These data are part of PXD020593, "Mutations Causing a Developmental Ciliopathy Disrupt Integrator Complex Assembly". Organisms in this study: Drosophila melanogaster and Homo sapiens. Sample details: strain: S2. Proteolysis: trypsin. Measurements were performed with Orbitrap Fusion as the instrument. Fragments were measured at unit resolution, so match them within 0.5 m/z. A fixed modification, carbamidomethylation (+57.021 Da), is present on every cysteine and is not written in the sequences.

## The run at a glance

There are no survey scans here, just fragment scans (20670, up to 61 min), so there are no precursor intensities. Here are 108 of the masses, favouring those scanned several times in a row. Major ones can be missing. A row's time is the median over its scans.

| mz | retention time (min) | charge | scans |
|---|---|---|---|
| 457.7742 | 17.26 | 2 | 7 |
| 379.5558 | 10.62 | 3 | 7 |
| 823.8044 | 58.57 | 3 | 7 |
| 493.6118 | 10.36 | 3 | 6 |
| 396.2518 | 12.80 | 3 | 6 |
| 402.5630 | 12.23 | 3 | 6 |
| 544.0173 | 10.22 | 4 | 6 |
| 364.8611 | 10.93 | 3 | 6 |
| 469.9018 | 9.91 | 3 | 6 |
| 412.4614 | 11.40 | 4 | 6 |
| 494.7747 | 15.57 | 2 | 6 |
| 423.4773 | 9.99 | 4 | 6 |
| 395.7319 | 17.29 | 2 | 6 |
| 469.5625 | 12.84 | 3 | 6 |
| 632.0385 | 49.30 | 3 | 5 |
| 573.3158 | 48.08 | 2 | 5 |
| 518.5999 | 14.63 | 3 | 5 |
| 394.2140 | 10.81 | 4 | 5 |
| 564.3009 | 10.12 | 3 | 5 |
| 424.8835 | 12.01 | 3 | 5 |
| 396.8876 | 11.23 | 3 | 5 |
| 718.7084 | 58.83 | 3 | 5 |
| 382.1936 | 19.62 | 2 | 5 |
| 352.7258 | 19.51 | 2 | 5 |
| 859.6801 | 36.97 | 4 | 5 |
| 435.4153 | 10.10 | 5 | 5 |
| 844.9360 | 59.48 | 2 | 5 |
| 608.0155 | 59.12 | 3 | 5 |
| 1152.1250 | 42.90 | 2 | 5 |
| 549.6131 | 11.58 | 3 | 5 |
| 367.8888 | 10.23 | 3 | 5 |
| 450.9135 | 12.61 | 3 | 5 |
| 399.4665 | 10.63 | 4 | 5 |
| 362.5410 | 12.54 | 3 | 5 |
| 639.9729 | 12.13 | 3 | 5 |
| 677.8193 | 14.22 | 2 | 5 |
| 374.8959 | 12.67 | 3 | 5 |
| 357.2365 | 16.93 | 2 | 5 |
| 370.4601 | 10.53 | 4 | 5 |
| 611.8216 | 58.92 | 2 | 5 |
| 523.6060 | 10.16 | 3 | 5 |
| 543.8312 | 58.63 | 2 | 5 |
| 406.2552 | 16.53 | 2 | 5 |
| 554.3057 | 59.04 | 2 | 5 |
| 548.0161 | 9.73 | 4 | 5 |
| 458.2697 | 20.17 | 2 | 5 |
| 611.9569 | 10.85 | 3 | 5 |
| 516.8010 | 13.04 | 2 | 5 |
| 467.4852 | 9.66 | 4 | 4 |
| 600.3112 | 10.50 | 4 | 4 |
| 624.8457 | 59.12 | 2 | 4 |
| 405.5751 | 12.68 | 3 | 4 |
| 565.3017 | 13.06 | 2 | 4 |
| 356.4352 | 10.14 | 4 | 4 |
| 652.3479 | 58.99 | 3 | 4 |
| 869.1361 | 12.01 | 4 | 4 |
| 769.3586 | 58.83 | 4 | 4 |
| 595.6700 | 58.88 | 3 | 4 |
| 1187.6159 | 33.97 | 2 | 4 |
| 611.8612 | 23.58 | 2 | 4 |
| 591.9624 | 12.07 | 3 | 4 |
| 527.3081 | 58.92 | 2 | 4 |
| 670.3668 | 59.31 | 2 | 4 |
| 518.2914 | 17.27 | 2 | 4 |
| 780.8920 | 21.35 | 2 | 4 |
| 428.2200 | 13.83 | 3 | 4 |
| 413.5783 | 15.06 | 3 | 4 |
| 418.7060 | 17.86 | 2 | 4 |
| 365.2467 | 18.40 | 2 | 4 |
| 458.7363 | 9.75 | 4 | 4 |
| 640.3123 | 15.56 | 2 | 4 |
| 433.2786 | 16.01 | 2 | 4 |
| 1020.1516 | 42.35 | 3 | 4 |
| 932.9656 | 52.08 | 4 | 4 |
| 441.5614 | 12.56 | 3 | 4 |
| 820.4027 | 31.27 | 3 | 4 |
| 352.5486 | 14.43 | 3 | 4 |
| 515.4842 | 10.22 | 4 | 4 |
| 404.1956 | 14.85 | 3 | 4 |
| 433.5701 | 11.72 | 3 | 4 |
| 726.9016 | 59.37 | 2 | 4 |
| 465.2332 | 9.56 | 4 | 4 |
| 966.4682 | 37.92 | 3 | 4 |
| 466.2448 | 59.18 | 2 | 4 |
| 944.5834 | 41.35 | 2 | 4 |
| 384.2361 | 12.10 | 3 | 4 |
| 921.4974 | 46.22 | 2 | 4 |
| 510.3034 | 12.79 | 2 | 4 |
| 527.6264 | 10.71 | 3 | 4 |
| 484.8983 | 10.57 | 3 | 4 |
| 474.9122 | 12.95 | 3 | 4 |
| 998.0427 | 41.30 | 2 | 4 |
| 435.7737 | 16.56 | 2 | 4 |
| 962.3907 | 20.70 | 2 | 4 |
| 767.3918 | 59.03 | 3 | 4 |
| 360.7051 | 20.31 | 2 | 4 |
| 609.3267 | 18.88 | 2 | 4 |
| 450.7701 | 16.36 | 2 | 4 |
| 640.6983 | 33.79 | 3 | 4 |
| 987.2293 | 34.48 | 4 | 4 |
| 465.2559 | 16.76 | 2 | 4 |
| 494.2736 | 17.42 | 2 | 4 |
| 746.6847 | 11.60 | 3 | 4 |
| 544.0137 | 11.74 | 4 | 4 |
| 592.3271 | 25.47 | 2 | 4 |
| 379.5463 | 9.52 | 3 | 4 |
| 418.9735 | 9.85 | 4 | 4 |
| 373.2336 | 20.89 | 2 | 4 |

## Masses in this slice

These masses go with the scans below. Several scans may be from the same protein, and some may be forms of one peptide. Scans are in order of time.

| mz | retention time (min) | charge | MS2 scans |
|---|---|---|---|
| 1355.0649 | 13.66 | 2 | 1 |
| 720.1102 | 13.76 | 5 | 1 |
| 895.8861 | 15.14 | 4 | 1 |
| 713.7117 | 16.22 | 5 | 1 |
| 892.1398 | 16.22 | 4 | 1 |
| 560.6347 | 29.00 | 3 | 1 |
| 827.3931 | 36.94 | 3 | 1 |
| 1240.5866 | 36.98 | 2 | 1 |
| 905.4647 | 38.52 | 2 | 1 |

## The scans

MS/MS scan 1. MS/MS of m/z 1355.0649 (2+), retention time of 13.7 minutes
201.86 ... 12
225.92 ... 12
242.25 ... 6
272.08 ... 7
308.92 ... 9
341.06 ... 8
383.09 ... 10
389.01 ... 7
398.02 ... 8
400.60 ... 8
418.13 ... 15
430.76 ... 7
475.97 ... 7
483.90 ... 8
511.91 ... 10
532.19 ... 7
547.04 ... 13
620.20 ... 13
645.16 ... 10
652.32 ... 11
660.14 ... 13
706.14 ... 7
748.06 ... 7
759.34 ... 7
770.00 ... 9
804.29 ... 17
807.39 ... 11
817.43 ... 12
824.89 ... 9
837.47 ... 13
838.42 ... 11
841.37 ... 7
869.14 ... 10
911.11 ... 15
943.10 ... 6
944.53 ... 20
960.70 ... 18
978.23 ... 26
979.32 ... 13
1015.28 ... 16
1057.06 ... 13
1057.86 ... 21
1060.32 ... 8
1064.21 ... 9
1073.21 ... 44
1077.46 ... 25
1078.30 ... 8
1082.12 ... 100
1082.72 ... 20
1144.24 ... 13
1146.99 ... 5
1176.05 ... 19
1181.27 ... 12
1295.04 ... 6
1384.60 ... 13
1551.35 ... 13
Assigned peaks: 532.19 -> y5, 660.14 -> y6, 804.29 -> y8, 978.23 -> y10, 748.06 -> y14²⁺, 1551.35 -> y15, 1082.12 -> y21²⁺, 547.04 -> b5, 943.10 -> b9, 1057.06 -> b10, 1073.21 -> y21-H2O²⁺, 869.14 -> b8-NH3, 418.13 -> y4 or b4, 979.32 -> y10+i
Sequences that fit:
1. TDNSEPQNGNTGWSN[Deamidated]QSSGSQNAAEK (very weak)
2. TDNSEPQN[Deamidated]GNTGWSNQSSGSQNAAEK (very weak)
3. TDNSEPQNGNTGWSNQ[Deamidated]SSGSQNAAEK (very weak)
4. TDNSEPQNGN[Deamidated]TGWSNQSSGSQNAAEK (very weak)

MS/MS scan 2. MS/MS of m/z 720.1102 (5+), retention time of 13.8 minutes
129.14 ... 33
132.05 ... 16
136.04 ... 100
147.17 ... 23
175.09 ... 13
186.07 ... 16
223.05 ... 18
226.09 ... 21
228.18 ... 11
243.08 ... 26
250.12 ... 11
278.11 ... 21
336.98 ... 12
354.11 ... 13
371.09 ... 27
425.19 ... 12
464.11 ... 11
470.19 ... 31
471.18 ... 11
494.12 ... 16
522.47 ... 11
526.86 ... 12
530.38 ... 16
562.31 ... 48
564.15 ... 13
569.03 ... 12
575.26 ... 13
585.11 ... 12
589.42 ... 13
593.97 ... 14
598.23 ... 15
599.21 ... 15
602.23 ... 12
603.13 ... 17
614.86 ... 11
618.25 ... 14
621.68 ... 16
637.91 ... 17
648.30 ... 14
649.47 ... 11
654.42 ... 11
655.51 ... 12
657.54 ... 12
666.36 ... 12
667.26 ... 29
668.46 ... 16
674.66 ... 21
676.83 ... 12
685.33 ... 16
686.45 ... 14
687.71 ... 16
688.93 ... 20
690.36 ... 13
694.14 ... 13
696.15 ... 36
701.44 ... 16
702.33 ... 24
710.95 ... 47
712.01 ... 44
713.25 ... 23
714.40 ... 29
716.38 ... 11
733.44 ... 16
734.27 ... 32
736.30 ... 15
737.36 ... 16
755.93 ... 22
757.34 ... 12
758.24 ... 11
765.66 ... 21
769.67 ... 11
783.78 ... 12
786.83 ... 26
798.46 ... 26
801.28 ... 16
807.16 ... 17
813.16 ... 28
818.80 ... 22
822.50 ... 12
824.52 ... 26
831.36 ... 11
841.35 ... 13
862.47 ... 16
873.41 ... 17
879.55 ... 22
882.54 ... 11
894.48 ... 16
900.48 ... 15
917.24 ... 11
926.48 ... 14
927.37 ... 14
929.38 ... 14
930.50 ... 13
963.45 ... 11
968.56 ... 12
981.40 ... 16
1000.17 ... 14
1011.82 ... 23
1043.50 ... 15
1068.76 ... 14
Assigned peaks: 175.09 -> y1, 841.35 -> y7, 562.31 -> y10²⁺, 926.48 -> y16²⁺, 1000.17 -> y17²⁺, 696.15 -> y18³⁺, 734.27 -> y19³⁺, 243.08 -> b2, 371.09 -> b3, 470.19 -> b4, 598.23 -> b5, 685.33 -> b6, 667.26 -> b6-H2O or y17³⁺, 136.04 -> immonium Y, 471.18 -> b4+i
Sequences that fit:
1. NQQVQSYNYNSANSFGM[Oxidation]HSYHPQGNHM[Oxidation]NPGR (very strong)

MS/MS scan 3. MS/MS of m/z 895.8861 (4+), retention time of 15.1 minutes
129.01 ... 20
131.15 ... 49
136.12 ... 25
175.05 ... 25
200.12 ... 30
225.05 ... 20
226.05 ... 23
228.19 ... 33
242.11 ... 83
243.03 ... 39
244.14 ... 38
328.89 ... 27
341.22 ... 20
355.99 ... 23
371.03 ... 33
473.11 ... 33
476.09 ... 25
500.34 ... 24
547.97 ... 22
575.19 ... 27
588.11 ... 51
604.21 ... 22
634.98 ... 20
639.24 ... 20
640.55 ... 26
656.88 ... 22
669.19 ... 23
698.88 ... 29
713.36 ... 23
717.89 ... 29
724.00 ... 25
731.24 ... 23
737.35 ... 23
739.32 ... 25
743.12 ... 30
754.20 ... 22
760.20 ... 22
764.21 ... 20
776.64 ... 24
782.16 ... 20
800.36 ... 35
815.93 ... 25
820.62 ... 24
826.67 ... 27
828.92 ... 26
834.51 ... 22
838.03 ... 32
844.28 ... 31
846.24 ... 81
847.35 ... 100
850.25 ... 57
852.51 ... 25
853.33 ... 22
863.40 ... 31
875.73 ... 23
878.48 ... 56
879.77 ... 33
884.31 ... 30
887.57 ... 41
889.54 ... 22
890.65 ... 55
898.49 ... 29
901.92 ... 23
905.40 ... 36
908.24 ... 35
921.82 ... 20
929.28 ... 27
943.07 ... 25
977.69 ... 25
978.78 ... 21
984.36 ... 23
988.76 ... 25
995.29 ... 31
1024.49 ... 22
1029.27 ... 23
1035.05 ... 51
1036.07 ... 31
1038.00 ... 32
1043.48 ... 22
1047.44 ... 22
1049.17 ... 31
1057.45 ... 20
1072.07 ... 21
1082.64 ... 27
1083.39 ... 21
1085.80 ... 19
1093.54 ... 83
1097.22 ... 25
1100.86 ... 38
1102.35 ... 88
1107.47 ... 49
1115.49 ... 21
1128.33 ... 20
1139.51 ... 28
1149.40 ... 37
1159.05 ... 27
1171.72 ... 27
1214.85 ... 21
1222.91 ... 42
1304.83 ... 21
Assigned peaks: 175.05 -> y1, 1107.47 -> y10, 1128.33 -> y20²⁺, 1171.72 -> y21²⁺, 995.29 -> y26³⁺, 1038.00 -> y27³⁺, 371.03 -> b3, 901.92 -> b16²⁺, 225.05 -> b2-H2O, 226.05 -> b2-NH3, 1035.05 -> b18-H2O²⁺ or y18²⁺, 136.12 -> immonium Y
Sequences that fit:
1. NQQVQSYNYNSANSFGM[Oxidation]HSYHPQGNHMNPGR (moderate)
2. NQQVQSYNYNSANSFGMHSYHPQGNHM[Oxidation]NPGR (very weak)
Localization is not certain.

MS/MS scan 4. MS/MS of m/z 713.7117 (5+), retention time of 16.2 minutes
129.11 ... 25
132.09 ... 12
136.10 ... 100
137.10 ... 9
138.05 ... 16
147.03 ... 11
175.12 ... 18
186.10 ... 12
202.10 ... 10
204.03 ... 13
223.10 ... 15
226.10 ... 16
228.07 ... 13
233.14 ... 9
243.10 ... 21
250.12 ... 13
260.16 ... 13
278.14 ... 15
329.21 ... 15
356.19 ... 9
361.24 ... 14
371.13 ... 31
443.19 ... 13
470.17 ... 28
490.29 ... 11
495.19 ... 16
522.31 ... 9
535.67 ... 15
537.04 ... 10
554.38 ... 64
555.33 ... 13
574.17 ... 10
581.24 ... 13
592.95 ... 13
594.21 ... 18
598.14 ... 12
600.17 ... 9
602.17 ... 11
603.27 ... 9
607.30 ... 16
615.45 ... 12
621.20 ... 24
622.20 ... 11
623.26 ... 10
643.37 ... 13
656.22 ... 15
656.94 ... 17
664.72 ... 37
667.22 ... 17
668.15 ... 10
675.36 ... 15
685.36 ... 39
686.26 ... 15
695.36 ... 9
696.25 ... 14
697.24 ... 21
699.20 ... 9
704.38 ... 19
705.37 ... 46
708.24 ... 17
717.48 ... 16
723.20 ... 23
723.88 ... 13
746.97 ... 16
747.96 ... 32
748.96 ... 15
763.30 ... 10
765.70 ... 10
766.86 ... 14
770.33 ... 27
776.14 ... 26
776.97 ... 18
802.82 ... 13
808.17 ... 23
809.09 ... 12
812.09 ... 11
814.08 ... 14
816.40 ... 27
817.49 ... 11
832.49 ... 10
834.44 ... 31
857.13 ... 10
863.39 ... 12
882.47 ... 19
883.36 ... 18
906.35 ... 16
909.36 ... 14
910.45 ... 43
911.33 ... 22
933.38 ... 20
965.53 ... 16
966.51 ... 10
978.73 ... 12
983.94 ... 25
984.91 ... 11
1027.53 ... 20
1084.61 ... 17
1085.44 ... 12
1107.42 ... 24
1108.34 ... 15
Compared with scan 2, this peptide measures about 31.99 Da lighter. Shared peaks include scan 2's b2, b3, b4 and y1. Shifted by that mass, divided by the ion's charge: that scan's y16²⁺ to 910.45, y17²⁺ to 983.94.
Assigned peaks: 175.12 -> y1, 329.21 -> y3, 443.19 -> y4, 574.17 -> y5, 882.47 -> y8, 554.38 -> y10²⁺, 747.96 -> y13²⁺, 910.45 -> y16²⁺, 983.94 -> y17²⁺, 1084.61 -> y19²⁺, 243.10 -> b2, 371.13 -> b3, 470.17 -> b4, 226.10 -> b2-NH3, 581.24 -> b5-NH3, 685.36 -> b6 or y18³⁺, 1107.42 -> y10 or b9-H2O, 136.10 -> immonium Y
Sequences that fit:
1. NQQVQSYNYNSANSFGMHSYHPQGNHMNPGR (very strong)

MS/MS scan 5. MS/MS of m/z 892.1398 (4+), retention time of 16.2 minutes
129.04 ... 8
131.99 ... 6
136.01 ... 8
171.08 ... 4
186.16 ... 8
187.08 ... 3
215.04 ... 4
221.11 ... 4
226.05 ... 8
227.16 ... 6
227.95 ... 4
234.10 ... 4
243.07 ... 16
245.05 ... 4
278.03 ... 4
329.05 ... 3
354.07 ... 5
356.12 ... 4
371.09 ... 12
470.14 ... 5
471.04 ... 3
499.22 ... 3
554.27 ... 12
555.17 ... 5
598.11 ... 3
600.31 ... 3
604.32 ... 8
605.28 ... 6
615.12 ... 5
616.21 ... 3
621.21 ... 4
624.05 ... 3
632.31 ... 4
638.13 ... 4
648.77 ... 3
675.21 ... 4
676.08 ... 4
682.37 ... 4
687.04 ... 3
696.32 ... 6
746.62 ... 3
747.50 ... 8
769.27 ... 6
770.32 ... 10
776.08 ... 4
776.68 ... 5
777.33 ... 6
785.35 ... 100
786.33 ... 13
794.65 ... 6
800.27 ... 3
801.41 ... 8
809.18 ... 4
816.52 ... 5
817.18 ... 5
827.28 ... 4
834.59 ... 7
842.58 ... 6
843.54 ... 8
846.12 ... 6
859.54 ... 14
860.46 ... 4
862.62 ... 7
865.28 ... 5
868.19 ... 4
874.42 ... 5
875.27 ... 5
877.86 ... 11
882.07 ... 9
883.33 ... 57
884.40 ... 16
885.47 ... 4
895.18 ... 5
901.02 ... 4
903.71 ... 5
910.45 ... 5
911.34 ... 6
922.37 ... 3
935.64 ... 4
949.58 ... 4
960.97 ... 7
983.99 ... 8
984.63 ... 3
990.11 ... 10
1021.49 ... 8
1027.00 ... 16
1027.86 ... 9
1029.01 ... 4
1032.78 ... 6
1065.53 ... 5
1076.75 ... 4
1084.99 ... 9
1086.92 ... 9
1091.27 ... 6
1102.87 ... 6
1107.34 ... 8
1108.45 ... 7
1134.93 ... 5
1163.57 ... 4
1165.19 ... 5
Assigned peaks: 329.05 -> y3, 554.27 -> y10²⁺, 983.99 -> y17²⁺, 243.07 -> b2, 371.09 -> b3, 186.16 -> b3²⁺, 470.14 -> b4, 598.11 -> b5, 882.07 -> y15²⁺ or y8, 136.01 -> immonium Y
Sequences that fit:
1. NQQVQSYNYNSANSFGMHSYHPQGNHMNPGR isolated at M+1 (strong)

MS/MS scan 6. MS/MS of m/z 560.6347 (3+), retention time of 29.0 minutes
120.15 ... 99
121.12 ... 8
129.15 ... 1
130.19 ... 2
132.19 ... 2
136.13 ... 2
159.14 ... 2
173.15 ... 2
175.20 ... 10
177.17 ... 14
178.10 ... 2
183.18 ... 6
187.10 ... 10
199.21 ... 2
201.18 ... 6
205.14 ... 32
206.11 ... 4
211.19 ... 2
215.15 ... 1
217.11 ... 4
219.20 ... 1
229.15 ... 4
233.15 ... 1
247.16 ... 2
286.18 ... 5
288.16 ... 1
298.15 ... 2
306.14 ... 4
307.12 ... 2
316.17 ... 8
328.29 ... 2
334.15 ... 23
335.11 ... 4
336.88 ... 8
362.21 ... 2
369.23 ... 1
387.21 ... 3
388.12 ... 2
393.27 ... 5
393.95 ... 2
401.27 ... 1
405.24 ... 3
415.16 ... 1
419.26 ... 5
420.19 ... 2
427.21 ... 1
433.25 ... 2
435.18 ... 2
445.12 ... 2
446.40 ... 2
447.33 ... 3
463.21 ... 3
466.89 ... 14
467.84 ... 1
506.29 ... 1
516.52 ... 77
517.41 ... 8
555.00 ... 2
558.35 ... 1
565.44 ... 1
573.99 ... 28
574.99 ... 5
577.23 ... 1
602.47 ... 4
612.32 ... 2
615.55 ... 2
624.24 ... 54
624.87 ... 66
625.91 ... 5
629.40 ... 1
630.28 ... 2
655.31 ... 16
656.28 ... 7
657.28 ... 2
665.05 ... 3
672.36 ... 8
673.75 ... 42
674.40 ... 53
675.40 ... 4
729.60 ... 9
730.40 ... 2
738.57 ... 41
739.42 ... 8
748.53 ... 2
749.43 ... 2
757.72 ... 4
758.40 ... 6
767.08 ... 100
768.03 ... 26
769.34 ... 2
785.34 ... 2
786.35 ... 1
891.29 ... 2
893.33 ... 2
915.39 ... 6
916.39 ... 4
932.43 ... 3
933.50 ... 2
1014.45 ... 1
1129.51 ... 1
Assigned peaks: 175.20 -> y1, 419.26 -> y3, 672.36 -> y5, 336.88 -> y5²⁺, 393.27 -> y6²⁺, 932.43 -> y7, 466.89 -> y7²⁺, 516.52 -> y8²⁺, 573.99 -> y9²⁺, 624.24 -> y10²⁺, 673.75 -> y11²⁺, 738.57 -> y12²⁺, 767.08 -> y13²⁺, 205.14 -> b2, 334.15 -> b3, 433.25 -> b4, 748.53 -> b7, 655.31 -> y5-NH3, 729.60 -> y12-H2O²⁺, 187.10 -> b2-H2O, 316.17 -> b3-H2O, 177.17 -> a2, 306.14 -> a3, 120.15 -> immonium F, 420.19 -> y3+i, 656.28 -> y5-NH3+i, 933.50 -> y7+i
Sequences that fit:
1. FGEVTDVFIPRPFR (very strong)

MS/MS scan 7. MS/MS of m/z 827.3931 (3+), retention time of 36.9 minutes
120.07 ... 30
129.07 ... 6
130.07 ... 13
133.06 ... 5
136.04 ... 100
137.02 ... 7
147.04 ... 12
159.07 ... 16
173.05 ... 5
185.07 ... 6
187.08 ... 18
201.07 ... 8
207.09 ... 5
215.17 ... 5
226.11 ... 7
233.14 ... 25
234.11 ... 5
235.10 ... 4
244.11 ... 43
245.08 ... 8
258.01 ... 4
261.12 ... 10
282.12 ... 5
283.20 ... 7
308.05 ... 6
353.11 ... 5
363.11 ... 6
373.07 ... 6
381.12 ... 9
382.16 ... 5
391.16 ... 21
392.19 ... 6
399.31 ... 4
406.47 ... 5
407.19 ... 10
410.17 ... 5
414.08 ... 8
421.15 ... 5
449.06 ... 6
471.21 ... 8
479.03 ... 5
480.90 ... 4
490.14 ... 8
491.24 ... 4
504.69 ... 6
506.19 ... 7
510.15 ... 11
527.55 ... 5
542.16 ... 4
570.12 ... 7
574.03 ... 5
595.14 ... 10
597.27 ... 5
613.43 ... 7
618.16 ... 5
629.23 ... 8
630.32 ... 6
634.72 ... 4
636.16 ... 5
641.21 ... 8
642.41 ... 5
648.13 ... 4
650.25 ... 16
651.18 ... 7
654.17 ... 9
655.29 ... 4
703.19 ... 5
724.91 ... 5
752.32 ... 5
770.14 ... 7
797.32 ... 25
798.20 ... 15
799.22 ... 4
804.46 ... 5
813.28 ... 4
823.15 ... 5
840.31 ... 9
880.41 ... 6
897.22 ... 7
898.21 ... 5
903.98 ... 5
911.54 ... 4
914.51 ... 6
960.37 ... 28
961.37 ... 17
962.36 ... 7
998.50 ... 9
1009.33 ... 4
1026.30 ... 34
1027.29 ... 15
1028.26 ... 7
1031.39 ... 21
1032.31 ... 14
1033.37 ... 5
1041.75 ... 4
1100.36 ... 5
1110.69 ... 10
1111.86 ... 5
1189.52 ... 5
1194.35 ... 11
Assigned peaks: 147.04 -> y1, 244.11 -> y2, 391.16 -> y3, 490.14 -> y4, 650.25 -> y5, 797.32 -> y6, 960.37 -> y7, 1031.39 -> y8, 1194.35 -> y9, 1110.69 -> y19²⁺, 261.12 -> b2, 641.21 -> b6, 914.51 -> b9, 129.07 -> y1-H2O, 130.07 -> y1-NH3, 226.11 -> y2-H2O, 840.31 -> b8-NH3, 233.14 -> a2, 120.07 -> immonium F, 136.04 -> immonium Y, 159.07 -> immonium W, 392.19 -> y3+i, 651.18 -> y5+i, 798.20 -> y6+i, 961.37 -> y7+i, 1032.31 -> y8+i
Sequences that fit:
1. LFPPSVESGWGEYAYFCVFPK (very strong)

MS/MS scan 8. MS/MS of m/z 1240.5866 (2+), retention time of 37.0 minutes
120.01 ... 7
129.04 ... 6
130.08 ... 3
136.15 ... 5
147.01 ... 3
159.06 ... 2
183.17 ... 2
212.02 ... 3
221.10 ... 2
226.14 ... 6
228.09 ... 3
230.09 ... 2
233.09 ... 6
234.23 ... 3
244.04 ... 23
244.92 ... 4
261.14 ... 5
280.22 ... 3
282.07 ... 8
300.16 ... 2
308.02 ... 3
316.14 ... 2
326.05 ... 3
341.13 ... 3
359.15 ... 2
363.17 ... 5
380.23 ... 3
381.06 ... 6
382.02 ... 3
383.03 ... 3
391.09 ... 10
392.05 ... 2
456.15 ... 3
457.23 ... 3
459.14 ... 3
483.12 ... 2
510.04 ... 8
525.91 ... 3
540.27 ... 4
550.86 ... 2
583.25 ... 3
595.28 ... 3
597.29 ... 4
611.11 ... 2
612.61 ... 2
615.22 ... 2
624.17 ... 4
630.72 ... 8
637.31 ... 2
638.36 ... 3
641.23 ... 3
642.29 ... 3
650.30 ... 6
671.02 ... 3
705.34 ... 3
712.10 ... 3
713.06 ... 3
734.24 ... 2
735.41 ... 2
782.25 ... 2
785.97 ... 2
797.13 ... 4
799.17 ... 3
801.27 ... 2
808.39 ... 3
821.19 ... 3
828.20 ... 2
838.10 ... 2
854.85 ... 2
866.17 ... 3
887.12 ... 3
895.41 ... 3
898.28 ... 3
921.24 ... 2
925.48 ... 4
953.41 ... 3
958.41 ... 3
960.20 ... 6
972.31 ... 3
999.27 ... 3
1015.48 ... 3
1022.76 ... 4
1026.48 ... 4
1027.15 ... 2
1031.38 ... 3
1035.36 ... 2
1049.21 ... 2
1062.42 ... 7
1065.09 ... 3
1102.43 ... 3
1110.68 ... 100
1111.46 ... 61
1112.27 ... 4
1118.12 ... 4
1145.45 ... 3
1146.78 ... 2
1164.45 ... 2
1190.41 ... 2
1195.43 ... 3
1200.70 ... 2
Same neutral mass as scan 7, in a different charge state and at about the same time. Shared peaks include scan 7's b2, b6, y1, y2, y3, y5, y8 and y19²⁺.
Assigned peaks: 147.01 -> y1, 244.04 -> y2, 391.09 -> y3, 650.30 -> y5, 1031.38 -> y8, 1110.68 -> y19²⁺, 261.14 -> b2, 641.23 -> b6, 129.04 -> y1-H2O, 233.09 -> a2, 120.01 -> immonium F, 159.06 -> immonium W, 392.05 -> y3+i
Sequences that fit:
1. LFPPSVESGWGEYAYFCVFPK (very strong)

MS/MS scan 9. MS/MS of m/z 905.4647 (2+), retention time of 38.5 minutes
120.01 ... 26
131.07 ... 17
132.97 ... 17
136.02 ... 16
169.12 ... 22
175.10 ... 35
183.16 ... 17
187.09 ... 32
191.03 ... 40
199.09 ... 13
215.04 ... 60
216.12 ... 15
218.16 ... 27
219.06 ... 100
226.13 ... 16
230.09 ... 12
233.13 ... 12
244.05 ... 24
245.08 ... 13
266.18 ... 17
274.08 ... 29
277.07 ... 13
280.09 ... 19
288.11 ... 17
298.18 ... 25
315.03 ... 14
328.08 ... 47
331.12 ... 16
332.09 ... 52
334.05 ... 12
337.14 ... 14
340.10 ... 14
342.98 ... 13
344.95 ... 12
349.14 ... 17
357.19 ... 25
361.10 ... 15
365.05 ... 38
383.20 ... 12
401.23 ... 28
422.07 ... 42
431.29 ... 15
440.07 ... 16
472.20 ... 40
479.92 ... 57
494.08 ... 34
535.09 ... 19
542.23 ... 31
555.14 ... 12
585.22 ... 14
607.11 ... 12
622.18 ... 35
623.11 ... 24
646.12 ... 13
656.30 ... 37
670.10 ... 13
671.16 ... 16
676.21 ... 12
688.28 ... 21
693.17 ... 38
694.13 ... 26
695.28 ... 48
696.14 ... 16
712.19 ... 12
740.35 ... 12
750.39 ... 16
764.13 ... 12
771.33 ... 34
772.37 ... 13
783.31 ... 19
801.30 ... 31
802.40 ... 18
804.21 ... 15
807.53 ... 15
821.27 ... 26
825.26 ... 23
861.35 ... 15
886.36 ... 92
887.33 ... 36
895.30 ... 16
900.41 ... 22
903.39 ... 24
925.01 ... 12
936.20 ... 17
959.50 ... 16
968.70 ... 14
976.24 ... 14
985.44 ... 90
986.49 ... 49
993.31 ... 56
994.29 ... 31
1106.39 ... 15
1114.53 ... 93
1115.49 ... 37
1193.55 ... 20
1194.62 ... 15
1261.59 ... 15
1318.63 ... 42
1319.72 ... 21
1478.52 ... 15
Assigned peaks: 175.10 -> y1, 288.11 -> y2, 401.23 -> y3, 472.20 -> y4, 585.22 -> y5, 656.30 -> y6, 771.33 -> y7, 886.36 -> y8, 985.44 -> y9, 1114.53 -> y10, 1261.59 -> y11, 1318.63 -> y12, 1478.52 -> y13, 219.06 -> b2, 332.09 -> b3, 825.26 -> b7, 383.20 -> y3-H2O, 191.03 -> a2, 120.01 -> immonium F, 772.37 -> y7+i, 887.33 -> y8+i, 986.49 -> y9+i, 1115.49 -> y10+i, 1319.72 -> y12+i
Sequences that fit:
1. AFLCGFEVDDALALLR (very strong)

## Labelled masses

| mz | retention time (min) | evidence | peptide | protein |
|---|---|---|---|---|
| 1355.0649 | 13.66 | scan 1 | TDNSEPQNGNTGWSN[Deamidated]QSSGSQNAAEK (only a guess) | TBPH, if the peptide is right |
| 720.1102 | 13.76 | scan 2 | NQQVQSYNYNSANSFGM[Oxidation]HSYHPQGNHM[Oxidation]NPGR | TBPH |
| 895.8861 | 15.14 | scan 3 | NQQVQSYNYNSANSFGM[Oxidation]HSYHPQGNHMNPGR (site uncertain) | TBPH |
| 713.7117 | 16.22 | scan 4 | NQQVQSYNYNSANSFGMHSYHPQGNHMNPGR | TBPH |
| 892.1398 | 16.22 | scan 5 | NQQVQSYNYNSANSFGMHSYHPQGNHMNPGR isolated at M+1 | TBPH |
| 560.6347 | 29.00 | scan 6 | FGEVTDVFIPRPFR | TBPH |
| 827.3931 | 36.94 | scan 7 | LFPPSVESGWGEYAYFCVFPK | TBPH |
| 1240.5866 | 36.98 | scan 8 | LFPPSVESGWGEYAYFCVFPK | TBPH |
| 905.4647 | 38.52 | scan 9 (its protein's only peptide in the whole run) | AFLCGFEVDDALALLR | l(1)G0004 (rests on one peptide) |

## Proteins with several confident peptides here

- Scans 2, 3, 4, 5, 6, 7 and 8: 3 peptides of TAR DNA-binding protein 43 (TBPH, Q8SXP8). These scans cover residues 60-80, 215-228 and 270-300 of its 531 residues. Scan 1 may belong here too.